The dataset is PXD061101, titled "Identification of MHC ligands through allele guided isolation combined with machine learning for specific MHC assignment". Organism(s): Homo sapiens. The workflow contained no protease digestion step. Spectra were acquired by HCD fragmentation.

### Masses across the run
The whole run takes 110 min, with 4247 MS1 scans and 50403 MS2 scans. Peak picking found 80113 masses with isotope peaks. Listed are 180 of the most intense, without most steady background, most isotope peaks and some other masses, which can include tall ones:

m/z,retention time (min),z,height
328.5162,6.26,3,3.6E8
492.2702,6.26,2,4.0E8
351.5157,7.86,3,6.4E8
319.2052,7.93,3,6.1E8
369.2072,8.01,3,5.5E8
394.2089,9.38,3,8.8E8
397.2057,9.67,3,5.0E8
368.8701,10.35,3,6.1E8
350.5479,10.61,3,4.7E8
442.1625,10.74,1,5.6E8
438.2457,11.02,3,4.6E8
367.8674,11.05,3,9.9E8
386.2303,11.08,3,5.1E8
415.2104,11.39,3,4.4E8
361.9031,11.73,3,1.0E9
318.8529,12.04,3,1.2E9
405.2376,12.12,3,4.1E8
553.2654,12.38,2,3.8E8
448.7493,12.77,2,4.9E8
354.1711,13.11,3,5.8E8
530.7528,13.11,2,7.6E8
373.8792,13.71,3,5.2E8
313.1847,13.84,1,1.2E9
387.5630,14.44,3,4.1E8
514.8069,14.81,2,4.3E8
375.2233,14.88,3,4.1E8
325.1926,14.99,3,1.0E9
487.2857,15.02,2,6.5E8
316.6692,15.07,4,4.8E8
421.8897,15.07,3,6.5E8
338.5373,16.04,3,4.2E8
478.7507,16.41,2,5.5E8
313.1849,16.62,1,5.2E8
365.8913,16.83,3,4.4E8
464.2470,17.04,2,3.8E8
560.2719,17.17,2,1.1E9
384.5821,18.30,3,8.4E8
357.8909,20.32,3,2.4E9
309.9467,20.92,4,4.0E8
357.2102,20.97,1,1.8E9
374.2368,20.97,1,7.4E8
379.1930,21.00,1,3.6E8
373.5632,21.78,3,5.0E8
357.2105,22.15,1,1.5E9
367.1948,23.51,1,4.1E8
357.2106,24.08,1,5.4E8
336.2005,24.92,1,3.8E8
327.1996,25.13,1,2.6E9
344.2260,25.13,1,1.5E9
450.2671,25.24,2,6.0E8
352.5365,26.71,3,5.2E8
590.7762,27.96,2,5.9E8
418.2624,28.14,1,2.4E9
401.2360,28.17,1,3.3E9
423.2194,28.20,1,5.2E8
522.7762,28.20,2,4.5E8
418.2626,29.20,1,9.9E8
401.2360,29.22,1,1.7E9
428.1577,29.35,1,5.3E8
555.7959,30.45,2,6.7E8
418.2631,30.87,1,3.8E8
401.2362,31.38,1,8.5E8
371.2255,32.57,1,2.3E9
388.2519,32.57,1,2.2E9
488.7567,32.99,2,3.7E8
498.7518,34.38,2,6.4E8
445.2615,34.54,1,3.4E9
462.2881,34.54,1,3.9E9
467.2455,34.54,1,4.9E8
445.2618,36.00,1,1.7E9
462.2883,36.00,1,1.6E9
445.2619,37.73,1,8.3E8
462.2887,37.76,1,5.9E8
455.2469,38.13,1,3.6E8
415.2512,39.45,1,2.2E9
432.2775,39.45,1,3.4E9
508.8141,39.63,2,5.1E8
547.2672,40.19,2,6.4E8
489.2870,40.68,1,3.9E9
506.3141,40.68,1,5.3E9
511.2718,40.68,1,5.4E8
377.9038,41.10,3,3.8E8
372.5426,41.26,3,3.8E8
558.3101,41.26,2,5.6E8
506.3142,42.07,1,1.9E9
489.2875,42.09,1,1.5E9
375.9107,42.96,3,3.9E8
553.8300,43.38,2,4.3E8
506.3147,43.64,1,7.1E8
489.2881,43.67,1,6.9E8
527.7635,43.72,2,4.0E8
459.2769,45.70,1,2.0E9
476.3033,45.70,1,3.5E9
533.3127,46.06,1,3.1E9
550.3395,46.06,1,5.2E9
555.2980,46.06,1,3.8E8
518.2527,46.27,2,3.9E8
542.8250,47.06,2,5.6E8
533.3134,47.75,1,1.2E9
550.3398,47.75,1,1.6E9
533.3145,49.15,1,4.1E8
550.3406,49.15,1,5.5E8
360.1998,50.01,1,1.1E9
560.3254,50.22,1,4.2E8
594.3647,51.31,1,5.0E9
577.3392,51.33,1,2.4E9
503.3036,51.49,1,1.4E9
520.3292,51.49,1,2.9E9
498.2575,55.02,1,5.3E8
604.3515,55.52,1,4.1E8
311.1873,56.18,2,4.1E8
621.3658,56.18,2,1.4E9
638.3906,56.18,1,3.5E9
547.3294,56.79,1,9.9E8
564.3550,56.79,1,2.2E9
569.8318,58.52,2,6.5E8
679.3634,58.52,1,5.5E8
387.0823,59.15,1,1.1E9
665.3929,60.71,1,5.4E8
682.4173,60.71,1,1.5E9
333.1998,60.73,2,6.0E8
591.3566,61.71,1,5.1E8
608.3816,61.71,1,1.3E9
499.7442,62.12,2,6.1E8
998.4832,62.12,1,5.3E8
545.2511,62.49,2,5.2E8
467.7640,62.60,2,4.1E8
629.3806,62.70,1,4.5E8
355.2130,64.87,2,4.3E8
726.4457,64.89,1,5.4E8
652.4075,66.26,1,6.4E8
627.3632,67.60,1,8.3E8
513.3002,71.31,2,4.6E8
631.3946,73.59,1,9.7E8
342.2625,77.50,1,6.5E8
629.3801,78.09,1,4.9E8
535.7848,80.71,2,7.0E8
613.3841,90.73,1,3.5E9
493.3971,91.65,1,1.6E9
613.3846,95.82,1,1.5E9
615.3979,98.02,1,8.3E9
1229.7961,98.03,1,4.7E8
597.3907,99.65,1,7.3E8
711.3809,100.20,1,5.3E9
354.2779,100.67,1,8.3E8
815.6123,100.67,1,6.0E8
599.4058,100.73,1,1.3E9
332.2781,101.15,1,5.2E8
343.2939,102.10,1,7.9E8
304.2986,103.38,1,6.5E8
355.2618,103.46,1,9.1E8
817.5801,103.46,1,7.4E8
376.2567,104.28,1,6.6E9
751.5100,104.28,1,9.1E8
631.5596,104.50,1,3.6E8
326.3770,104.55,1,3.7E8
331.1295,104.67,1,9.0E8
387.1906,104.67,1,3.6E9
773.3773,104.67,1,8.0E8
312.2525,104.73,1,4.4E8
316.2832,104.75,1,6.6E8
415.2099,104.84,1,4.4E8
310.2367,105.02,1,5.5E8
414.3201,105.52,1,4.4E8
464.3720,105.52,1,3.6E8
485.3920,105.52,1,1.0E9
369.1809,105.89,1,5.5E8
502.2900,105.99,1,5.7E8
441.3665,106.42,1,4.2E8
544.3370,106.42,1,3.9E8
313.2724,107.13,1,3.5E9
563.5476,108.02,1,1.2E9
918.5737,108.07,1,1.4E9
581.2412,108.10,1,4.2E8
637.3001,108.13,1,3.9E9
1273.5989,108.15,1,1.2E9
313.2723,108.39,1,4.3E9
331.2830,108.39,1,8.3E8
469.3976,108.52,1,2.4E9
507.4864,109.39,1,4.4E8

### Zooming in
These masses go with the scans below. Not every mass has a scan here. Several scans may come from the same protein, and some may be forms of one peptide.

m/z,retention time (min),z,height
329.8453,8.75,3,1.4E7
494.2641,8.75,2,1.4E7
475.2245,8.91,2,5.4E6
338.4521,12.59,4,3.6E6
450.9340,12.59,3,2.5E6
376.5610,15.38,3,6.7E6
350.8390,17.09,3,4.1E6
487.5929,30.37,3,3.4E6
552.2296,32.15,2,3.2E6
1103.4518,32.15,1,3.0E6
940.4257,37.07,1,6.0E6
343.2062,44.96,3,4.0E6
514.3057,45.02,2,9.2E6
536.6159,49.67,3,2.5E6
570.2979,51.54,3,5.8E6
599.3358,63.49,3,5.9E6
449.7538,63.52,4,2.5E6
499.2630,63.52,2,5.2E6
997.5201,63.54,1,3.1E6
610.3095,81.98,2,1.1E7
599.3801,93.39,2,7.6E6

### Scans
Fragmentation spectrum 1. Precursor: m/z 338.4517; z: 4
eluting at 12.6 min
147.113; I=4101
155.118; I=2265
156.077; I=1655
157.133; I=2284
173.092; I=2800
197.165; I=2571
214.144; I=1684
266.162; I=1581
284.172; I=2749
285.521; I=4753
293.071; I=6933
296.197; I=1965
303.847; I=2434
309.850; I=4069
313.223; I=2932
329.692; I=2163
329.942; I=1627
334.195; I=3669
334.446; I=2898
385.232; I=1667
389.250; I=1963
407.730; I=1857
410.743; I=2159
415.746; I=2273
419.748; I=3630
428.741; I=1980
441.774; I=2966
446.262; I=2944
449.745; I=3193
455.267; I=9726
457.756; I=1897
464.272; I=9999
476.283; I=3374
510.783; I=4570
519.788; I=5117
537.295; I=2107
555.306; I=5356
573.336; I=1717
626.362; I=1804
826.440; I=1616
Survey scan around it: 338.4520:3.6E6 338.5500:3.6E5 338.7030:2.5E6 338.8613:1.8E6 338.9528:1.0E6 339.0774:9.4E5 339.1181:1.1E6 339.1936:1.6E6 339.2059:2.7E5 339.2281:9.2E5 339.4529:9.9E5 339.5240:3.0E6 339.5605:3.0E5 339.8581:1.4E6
Fragment ions: 147.113 [y1] | 266.162 [y2-H2O] | 284.172 [y2] | 296.197 [b3-NH3] | 303.847 [y8(3+)] | 313.223 [b3] | 334.195 [prec-NH3(4+)] | 334.446 [prec-NH3(4+) iso1] | 410.743 [y7-H2O(2+)] | 419.748 [y7(2+)] | 446.262 [y8-H2O(2+)] | 455.267 [y8(2+)] | 510.783 [y9-H2O(2+)] | 519.788 [y9(2+)] | 555.306 [y10(2+)]
Candidate: KLAEAERVGLHK (prob. 99%)
Protein: DNA topoisomerase 2-alpha (TOP2A, P11388)

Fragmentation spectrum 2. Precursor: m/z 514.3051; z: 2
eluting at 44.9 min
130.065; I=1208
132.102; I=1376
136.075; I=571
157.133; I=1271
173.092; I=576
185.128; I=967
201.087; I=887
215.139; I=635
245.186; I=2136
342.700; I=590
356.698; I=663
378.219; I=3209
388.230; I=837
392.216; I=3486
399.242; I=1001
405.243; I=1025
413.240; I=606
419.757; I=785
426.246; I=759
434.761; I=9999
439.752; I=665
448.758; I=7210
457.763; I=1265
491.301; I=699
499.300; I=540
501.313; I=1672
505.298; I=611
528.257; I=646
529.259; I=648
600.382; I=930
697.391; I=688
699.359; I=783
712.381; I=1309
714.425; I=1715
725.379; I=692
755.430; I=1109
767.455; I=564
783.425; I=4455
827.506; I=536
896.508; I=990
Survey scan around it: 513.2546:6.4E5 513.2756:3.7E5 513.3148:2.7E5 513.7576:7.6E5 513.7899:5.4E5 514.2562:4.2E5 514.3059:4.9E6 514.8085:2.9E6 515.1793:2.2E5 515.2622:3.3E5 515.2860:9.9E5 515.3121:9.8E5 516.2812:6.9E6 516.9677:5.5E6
Fragment ions: 132.102 [y1] | 245.186 [y2] | 356.698 [b6(2+)] | 392.216 [b7(2+)] | 439.752 [b8-H2O(2+)] | 448.758 [b8(2+)] | 505.298 [prec-H2O(2+)] | 712.381 [b6] | 755.430 [a7] | 783.425 [b7] | 896.508 [b8]
Candidate: SPRKGWALL (prob. 90%)
Protein: Multifunctional procollagen lysine hydroxylase and glycosyltransferase LH3 (PLOD3, O60568)
Likely interfering peptide: EALNVLVNR, charge 2, m/z 514.30; its peaks: 201.087 [b2] | 388.230 [y3] | 501.313 [y4] | 600.382 [y5] | 714.425 [y6] | 827.506 [y7]

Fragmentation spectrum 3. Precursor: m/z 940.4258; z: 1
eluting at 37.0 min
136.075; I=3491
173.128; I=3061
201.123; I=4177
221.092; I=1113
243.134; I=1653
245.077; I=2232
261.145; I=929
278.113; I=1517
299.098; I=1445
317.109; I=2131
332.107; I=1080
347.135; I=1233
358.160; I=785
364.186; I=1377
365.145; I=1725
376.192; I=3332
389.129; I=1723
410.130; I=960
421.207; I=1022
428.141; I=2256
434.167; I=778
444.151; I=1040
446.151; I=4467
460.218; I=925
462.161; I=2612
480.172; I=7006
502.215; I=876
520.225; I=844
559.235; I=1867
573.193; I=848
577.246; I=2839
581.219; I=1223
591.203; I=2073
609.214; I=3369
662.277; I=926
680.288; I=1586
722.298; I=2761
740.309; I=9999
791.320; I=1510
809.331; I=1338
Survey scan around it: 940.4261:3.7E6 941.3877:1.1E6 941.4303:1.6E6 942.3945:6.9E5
Fragment ions: 136.075 [imm Y] | 173.128 [a2] | 201.123 [b2] | 221.092 [YG internal] | 243.134 [y2-H2O] | 245.077 [DE internal] | 261.145 [y2] | 278.113 [YGG internal] | 317.109 [GGSD internal] | 332.107 [SDE internal] | 358.160 [y3-H2O] | 364.186 [b3] | 365.145 [YGGS internal] | 389.129 [GSDE internal] | 421.207 [b4] | 460.218 [b5-H2O] | 502.215 [y5-H2O] | 520.225 [y5] | 559.235 [y6-H2O] | 577.246 [y6] | 662.277 [b7-H2O] | 680.288 [b7] | 722.298 [y7-H2O] | 740.309 [y7] | 791.320 [b8-H2O] | 809.331 [b8]
Candidate: TVYGGSDEL (prob. 99%)
Protein: Transcription elongation factor SPT5 (SUPT5H, O00267)

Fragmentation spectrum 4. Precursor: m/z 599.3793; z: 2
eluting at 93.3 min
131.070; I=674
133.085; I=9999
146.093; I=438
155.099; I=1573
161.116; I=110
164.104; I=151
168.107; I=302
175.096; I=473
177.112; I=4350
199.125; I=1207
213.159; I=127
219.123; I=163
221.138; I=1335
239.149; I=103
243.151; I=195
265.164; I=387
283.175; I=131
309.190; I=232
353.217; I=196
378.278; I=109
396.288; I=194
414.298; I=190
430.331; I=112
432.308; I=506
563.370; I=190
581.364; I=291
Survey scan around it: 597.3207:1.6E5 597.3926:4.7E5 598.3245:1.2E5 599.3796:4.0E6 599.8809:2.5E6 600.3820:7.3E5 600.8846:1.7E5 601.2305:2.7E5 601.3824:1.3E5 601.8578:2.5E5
Fragment ions: none made
Candidate: unassigned

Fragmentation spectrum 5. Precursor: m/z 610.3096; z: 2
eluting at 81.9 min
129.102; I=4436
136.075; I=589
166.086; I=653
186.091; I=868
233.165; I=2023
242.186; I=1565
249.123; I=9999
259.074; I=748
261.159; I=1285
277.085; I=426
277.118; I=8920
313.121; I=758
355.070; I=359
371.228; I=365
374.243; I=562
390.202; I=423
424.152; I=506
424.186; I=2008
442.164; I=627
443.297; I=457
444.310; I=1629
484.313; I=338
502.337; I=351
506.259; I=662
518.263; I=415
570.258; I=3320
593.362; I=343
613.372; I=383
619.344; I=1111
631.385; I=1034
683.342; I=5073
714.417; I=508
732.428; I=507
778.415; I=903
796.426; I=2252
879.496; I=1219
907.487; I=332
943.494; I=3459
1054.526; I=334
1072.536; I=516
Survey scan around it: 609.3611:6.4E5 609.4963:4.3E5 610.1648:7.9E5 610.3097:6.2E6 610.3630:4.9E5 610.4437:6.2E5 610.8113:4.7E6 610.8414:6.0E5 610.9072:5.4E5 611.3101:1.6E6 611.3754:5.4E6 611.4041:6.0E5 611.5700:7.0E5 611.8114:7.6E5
Fragment ions: 166.086 [y1] | 233.165 [FI-CO internal] | 242.186 [LK internal] | 249.123 [a2] | 259.074 [EM[+15.9949]-H2O internal] | 261.159 [FI internal] | 277.085 [EM[+15.9949] internal] | 277.118 [b2] | 313.121 [y2] | 371.228 [LKE internal] | 374.243 [FIL internal] | 390.202 [y6-NH3(2+)] | 424.152 [y3-H2O] | 424.186 [b3] | 442.164 [y3] | 484.313 [ILKE internal] | 502.337 [FILK internal] | 506.259 [y4-CH4SO] | 518.263 [LKEM[+15.9949] internal] | 570.258 [y4] | 619.344 [y5-CH4SO] | 683.342 [y5] | 732.428 [y6-CH4SO] | 778.415 [y6-H2O] | 796.426 [y6] | 879.496 [a7] | 907.487 [b7] | 943.494 [y7] | 1054.526 [b8] | 1072.536 [y8]
Candidate: FEFILKEM[+15.9949]F (prob. 99%)
Protein: WASH complex subunit 5 (WASHC5, Q12768)

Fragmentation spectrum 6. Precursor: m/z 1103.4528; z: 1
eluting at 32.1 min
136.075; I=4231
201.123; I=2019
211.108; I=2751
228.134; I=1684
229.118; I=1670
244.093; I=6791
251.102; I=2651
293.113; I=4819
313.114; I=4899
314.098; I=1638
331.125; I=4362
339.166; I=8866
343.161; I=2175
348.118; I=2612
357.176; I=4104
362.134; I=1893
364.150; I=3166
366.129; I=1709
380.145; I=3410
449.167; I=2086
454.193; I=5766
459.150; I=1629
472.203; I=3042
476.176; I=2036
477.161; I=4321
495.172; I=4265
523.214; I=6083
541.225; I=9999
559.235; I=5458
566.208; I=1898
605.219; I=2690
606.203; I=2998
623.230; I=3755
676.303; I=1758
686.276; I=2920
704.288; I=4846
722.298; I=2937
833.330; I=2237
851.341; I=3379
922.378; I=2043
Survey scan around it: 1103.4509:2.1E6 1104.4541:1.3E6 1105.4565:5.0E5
Fragment ions: 136.075 [imm Y] | 201.123 [a2] | 229.118 [b2] | 313.114 [QDS-H2O internal] | 331.125 [QDS internal] | 343.161 [VQD internal] | 348.118 [DSY-H2O internal] | 357.176 [b3] | 362.134 [SYE-H2O internal] | 364.150 [y3-H2O] | 366.129 [DSY internal] | 380.145 [SYE internal] | 454.193 [b4-H2O] | 472.203 [b4] | 495.172 [DSYE internal] | 541.225 [b5-H2O] | 559.235 [b5] | 704.288 [b6-H2O] | 722.298 [b6] | 833.330 [b7-H2O] | 851.341 [b7] | 922.378 [b8]
Candidate: EVQDSYEAY (prob. 99%)
Protein: KH domain-containing, RNA-binding, signal transduction-associated protein 1 (KHDRBS1, Q07666)

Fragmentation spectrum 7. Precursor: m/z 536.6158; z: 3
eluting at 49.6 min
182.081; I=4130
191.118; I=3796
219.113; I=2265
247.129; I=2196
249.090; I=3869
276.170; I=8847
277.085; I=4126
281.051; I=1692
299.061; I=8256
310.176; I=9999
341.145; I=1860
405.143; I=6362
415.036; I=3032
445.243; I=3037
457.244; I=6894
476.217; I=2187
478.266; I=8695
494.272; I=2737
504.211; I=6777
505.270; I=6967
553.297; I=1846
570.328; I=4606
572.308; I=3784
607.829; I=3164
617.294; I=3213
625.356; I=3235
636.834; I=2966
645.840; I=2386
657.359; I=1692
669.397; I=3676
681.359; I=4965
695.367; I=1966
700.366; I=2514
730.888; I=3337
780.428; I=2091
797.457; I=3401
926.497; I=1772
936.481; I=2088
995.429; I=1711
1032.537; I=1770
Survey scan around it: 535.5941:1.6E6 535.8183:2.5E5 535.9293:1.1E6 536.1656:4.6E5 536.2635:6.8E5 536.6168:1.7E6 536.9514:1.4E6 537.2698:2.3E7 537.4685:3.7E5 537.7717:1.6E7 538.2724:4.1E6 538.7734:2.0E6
Fragment ions: 191.118 [a2] | 219.113 [b2] | 247.129 [y2] | 572.308 [b9(2+)] | 625.356 [b5] | 636.834 [b10-H2O(2+)] | 645.840 [b10(2+)] | 681.359 [b11(2+)] | 695.367 [y11(2+)] | 730.888 [b12(2+)]
Candidate: FAIRHFENKFAVE (prob. 99%)
Protein: Integral membrane protein 2B (ITM2B, Q9Y287)
Likely interfering peptide: M[+15.9949]EQVIFKY, charge 2, m/z 537.27; its peaks: 182.081 [y1] | 277.085 [b2] | 310.176 [y2] | 405.143 [b3] | 457.244 [y3] | 504.211 [b4] | 570.328 [y4] | 617.294 [b5] | 669.397 [y5] | 797.457 [y6] | 926.497 [y7]

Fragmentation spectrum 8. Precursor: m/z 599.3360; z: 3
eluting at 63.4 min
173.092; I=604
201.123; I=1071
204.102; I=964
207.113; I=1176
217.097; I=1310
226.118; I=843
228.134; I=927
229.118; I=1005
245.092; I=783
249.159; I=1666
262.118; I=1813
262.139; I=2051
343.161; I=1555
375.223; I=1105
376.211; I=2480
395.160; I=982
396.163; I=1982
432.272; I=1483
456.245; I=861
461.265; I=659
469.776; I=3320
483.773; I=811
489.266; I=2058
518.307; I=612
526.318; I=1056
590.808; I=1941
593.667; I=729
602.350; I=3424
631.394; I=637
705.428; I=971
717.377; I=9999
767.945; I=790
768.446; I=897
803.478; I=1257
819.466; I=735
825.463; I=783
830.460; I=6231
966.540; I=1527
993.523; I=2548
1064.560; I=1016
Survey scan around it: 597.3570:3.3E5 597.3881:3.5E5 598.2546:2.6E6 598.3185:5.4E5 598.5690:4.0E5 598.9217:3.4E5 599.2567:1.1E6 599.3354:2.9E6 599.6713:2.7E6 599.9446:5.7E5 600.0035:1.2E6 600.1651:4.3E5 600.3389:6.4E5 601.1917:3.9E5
Fragment ions: 173.092 [TA internal] | 201.123 [LD-CO internal] | 228.134 [LN internal] | 229.118 [LD internal] | 245.092 [b2-NH3] | 262.118 [b2] | 262.139 [y2] | 343.161 [DLN internal] | 375.223 [y3] | 456.245 [LDLN internal] | 483.773 [b8(2+)] | 489.266 [y4] | 518.307 [b4] | 602.350 [y5] | 631.394 [b5] | 717.377 [y6] | 803.478 [b7] | 830.460 [y7] | 966.540 [b8] | 993.523 [y8] | 1064.560 [y9]
Candidate: FNKKLTAYLDLNLDK (prob. 99%)
Protein: Integral membrane protein 2B (ITM2B, Q9Y287)

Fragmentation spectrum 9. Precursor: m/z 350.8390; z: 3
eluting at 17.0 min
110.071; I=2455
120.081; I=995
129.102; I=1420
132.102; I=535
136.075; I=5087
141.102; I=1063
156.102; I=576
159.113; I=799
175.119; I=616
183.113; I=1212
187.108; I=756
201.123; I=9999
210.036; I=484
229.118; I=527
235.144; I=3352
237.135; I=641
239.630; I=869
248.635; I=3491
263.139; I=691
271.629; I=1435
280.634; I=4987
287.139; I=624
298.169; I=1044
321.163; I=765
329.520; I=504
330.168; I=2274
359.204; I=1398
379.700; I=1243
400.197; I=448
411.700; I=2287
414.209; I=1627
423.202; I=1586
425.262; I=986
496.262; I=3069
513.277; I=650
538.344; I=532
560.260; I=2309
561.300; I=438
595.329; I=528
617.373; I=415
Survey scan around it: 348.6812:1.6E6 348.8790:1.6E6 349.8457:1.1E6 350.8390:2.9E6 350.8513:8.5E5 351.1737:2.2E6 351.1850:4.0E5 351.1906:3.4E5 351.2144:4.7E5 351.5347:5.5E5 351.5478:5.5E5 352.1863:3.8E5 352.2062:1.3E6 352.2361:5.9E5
Fragment ions: 110.071 [imm H] | 136.075 [imm Y] | 175.119 [y1] | 201.123 [a2] | 229.118 [b2] | 235.144 [YV-CO internal] | 237.135 [VH internal] | 248.635 [y4-CH4SO(2+)] | 263.139 [YV internal] | 271.629 [y4-H2O(2+)] | 280.634 [y4(2+)] | 298.169 [y5-CH4SO(2+)] | 321.163 [y5-H2O(2+)] | 330.168 [y5(2+)] | 359.204 [y3-CH4SO] | 379.700 [y6-CH4SO(2+)] | 400.197 [YVH internal] | 411.700 [y6(2+)] | 423.202 [y3] | 496.262 [y4-CH4SO] | 560.260 [y4] | 595.329 [y5-CH4SO]
Candidate: DLYVHTM[+15.9949]R (prob. 99%)
Protein: Integrator complex subunit 8 (INTS8, Q75QN2)

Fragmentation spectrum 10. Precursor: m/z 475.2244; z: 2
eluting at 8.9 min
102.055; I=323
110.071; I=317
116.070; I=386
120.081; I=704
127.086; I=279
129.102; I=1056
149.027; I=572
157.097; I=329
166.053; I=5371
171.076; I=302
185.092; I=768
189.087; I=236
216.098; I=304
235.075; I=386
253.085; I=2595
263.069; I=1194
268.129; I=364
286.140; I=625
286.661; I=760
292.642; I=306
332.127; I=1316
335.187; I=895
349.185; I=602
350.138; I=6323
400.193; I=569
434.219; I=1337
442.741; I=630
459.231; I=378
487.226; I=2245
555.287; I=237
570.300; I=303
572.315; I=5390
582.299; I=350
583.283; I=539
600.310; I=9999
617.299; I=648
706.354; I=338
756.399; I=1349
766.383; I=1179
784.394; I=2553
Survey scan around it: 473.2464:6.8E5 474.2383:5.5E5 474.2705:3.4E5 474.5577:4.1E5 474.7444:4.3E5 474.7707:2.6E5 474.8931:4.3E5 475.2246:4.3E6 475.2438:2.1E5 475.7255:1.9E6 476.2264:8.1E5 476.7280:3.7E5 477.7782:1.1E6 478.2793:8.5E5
Fragment ions: 102.055 [imm E] | 157.097 [PS-CO internal] | 166.053 [y1] | 185.092 [PS internal] | 189.087 [y2-CH4SO] | 216.098 [a2] | 235.075 [y2-H2O] | 253.085 [y2] | 286.140 [y3-CH4SO] | 332.127 [y3-H2O] | 349.185 [b6(2+)] | 350.138 [y3] | 400.193 [b3] | 459.231 [a4] | 487.226 [b4] | 572.315 [a5] | 582.299 [b5-H2O] | 583.283 [b5-NH3] | 600.310 [b5] | 706.354 [y6] | 756.399 [a7] | 766.383 [b7-H2O] | 784.394 [b7]
Candidate: NERSIPSM[+15.9949] (prob. 99%)
Protein: DNA topoisomerase 2-alpha (TOP2A, P11388)

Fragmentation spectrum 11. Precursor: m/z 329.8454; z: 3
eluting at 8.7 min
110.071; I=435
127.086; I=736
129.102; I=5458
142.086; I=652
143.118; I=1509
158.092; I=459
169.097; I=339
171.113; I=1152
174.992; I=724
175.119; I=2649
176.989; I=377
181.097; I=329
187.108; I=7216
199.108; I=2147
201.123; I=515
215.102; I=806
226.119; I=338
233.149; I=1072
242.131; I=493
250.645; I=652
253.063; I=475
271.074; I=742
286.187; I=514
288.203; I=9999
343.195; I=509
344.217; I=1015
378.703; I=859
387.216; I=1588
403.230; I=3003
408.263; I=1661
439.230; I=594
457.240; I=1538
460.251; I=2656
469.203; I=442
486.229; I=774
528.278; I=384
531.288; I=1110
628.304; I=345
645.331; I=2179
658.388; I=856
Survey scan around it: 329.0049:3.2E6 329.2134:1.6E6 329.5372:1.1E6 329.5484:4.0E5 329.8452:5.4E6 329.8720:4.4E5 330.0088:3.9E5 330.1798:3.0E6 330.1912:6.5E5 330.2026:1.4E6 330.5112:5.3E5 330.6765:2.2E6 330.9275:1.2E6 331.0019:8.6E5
Fragment ions: 158.092 [y1-NH3] | 175.119 [y1] | 187.108 [a2] | 215.102 [b2] | 288.203 [y2] | 343.195 [b3] | 378.703 [y7-NH3(2+)] | 387.216 [y7(2+)] | 403.230 [y3] | 439.230 [b4-H2O] | 457.240 [b4] | 460.251 [y4] | 528.278 [b5] | 531.288 [y5] | 628.304 [y6-NH3] | 645.331 [y6]
Candidate: DVKNAGDLR (prob. 99%)
Protein: EKC/KEOPS complex subunit TPRKB (TPRKB, Q9Y3C4)

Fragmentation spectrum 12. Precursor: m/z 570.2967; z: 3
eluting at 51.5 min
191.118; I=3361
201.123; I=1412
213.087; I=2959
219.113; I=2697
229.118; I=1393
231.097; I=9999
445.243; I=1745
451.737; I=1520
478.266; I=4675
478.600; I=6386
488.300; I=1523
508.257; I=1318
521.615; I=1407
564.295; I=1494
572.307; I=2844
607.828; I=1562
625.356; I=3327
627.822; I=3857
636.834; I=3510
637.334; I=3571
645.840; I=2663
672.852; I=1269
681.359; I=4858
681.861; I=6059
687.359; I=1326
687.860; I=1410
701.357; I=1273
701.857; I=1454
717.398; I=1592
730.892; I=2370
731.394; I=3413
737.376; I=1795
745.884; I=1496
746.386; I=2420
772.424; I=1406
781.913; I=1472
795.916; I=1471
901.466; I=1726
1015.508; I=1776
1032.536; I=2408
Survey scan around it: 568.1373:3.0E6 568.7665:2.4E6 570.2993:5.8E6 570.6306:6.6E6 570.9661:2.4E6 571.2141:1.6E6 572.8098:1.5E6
Compared with scan 7, the neutral mass is about 101.04 Da heavier. Shared peaks include scan 7's b2, b5, b9(2+), b10(2+), b11(2+) and b12(2+). Moved by the same mass, divided by the ion's charge: scan 7's y11(2+) to 745.884 (y12(2+) here).
Fragment ions: 191.118 [a2] | 201.123 [VE-CO internal] | 219.113 [b2] | 229.118 [VE internal] | 231.097 [y2-H2O] | 488.300 [b4] | 508.257 [b8(2+)] | 564.295 [prec-H2O(3+)] | 572.307 [b9(2+)] | 625.356 [b5] | 636.834 [b10-H2O(2+)] | 637.334 [b10-H2O(2+) iso1] | 645.840 [b10(2+)] | 672.852 [b11-NH3(2+)] | 681.359 [b11(2+)] | 681.861 [b11(2+) iso1] | 730.892 [b12(2+)] | 731.394 [b12(2+) iso1] | 737.376 [y12-NH3(2+)] | 745.884 [y12(2+)] | 746.386 [y12(2+) iso1] | 772.424 [b6] | 901.466 [b7] | 1015.508 [b8]
Candidate: FAIRHFENKFAVET (prob. 99%)
Protein: Integral membrane protein 2B (ITM2B, Q9Y287)

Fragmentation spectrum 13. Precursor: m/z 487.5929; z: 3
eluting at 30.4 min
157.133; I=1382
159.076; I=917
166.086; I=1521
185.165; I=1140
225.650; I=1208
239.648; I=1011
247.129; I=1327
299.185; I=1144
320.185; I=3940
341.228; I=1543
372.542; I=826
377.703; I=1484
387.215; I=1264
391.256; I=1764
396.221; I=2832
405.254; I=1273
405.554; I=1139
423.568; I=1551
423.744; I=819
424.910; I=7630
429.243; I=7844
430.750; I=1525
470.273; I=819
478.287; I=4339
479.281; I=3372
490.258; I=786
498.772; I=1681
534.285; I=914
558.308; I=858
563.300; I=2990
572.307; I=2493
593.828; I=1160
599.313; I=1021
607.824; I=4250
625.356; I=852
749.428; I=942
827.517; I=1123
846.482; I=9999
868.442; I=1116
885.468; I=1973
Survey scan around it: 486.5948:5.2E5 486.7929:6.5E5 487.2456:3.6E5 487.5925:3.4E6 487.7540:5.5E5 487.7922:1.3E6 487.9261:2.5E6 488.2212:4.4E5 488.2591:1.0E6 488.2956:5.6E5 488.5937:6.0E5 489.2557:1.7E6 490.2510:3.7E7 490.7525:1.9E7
Against scan 7, the neutral mass is about 147.07 Da lighter. Recurring here: scan 7's y2. Moved by the same mass, divided by the ion's charge: that scan's b5 to 478.287 (b4 here), b9(2+) to 498.772 (b8(2+) here), b10(2+) to 572.307 (b9(2+) here), b11(2+) to 607.824 (b10(2+) here).
Fragment ions: 157.133 [a2] | 239.648 [b4(2+)] | 247.129 [y2] | 341.228 [b3] | 377.703 [b6(2+)] | 478.287 [b4] | 490.258 [b8-NH3(2+)] | 498.772 [b8(2+)] | 563.300 [b9-H2O(2+)] | 572.307 [b9(2+)] | 599.313 [b10-NH3(2+)] | 607.824 [b10(2+)] | 625.356 [b5] | 868.442 [b7]
Candidate: AIRHFENKFAVE (prob. 99%)
Protein: Integral membrane protein 2B (ITM2B, Q9Y287)

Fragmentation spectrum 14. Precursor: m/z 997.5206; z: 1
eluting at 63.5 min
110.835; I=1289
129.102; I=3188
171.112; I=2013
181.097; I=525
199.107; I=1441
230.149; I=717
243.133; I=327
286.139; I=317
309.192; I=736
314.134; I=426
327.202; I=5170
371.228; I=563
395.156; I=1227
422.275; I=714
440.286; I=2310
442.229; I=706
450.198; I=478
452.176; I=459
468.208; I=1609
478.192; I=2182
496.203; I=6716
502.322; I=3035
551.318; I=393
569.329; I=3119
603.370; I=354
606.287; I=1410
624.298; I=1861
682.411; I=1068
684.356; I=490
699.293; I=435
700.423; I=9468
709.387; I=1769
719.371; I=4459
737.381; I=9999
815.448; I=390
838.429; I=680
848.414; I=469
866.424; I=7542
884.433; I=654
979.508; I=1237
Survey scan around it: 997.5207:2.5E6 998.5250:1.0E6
Fragment ions: 171.112 [PT-CO internal] | 181.097 [PT-H2O internal] | 199.107 [PT internal] | 230.149 [TK internal] | 243.133 [y2-H2O] | 309.192 [PTK-H2O internal] | 314.134 [DPT internal] | 327.202 [PTK internal] | 371.228 [KLE internal] | 395.156 [b4] | 440.286 [PTKL internal] | 442.229 [DPTK internal] | 468.208 [a5] | 478.192 [b5-H2O] | 496.203 [b5] | 502.322 [y4] | 569.329 [PTKLE internal] | 603.370 [y5] | 606.287 [b6-H2O] | 624.298 [b6] | 682.411 [y6-H2O] | 700.423 [y6] | 709.387 [a7] | 719.371 [b7-H2O] | 737.381 [b7] | 815.448 [y7] | 838.429 [a8] | 848.414 [b8-H2O] | 866.424 [b8] | 979.508 [prec-H2O]
Candidate: [-17.0265]-QADPTKLEL (prob. 99%)
Protein: Pre-mRNA-splicing factor SLU7 (SLU7, O95391)

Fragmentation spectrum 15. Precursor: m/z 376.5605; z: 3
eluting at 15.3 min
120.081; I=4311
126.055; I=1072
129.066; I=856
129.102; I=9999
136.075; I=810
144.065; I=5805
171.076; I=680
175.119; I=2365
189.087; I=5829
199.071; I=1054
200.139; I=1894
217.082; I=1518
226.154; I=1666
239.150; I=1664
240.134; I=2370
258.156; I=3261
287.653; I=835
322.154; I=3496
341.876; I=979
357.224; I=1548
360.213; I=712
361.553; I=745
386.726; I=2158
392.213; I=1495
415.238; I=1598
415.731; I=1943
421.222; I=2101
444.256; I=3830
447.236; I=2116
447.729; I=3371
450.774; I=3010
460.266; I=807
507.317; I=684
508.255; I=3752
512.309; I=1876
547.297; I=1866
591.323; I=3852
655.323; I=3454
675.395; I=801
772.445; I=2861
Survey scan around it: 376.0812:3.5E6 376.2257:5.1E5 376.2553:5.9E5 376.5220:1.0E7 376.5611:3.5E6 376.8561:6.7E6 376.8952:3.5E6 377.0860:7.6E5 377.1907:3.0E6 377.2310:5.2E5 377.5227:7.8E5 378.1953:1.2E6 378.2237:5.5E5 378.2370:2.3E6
Fragment ions: 175.119 [y1] | 200.139 [a2] | 386.726 [y6(2+)] | 450.774 [y7(2+)] | 460.266 [y3] | 507.317 [y8(2+)] | 547.297 [y4] | 675.395 [y5] | 772.445 [y6]
Candidate: NLKPKSWVR (prob. 99%)
Protein: Transcription elongation factor SPT5 (SUPT5H, O00267)

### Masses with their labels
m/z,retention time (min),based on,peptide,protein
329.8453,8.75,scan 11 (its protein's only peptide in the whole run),DVKNAGDLR,TPRKB (rests on one peptide)
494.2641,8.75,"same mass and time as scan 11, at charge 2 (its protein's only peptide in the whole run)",DVKNAGDLR,TPRKB (rests on one peptide)
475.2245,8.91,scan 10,NERSIPSM[+15.9949],TOP2A
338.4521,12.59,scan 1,KLAEAERVGLHK,TOP2A
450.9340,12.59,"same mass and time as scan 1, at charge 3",KLAEAERVGLHK,TOP2A
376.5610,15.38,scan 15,NLKPKSWVR,SUPT5H
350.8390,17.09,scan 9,DLYVHTM[+15.9949]R,INTS8
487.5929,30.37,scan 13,AIRHFENKFAVE,ITM2B
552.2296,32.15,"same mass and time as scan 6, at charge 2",EVQDSYEAY,KHDRBS1
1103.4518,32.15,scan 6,EVQDSYEAY,KHDRBS1
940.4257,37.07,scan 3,TVYGGSDEL,SUPT5H
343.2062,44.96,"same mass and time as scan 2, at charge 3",SPRKGWALL,PLOD3
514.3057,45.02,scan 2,SPRKGWALL,PLOD3
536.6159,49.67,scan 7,FAIRHFENKFAVE,ITM2B
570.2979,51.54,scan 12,FAIRHFENKFAVET,ITM2B
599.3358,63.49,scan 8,FNKKLTAYLDLNLDK,ITM2B
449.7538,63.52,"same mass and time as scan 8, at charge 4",FNKKLTAYLDLNLDK,ITM2B
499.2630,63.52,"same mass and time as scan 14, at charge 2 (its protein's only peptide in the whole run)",[-17.0265]-QADPTKLEL,SLU7 (rests on one peptide)
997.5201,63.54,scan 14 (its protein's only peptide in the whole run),[-17.0265]-QADPTKLEL,SLU7 (rests on one peptide)
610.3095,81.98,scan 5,FEFILKEM[+15.9949]F,WASHC5
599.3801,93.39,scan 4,not assigned,-

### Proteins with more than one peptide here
- Scans 1 and 10: 2 peptides of DNA topoisomerase 2-alpha (TOP2A, P11388). These scans cover residues 711-718 and 976-987 of its 1531 residues.
- Scans 3 and 15: 2 peptides of Transcription elongation factor SPT5 (SUPT5H, O00267). These scans cover residues 153-161 and 272-280 of its 1087 residues.
- Scans 7, 8, 12 and 13: 4 peptides of Integral membrane protein 2B (ITM2B, Q9Y287). These scans cover residues 149-163 and 249-262 of its 266 residues.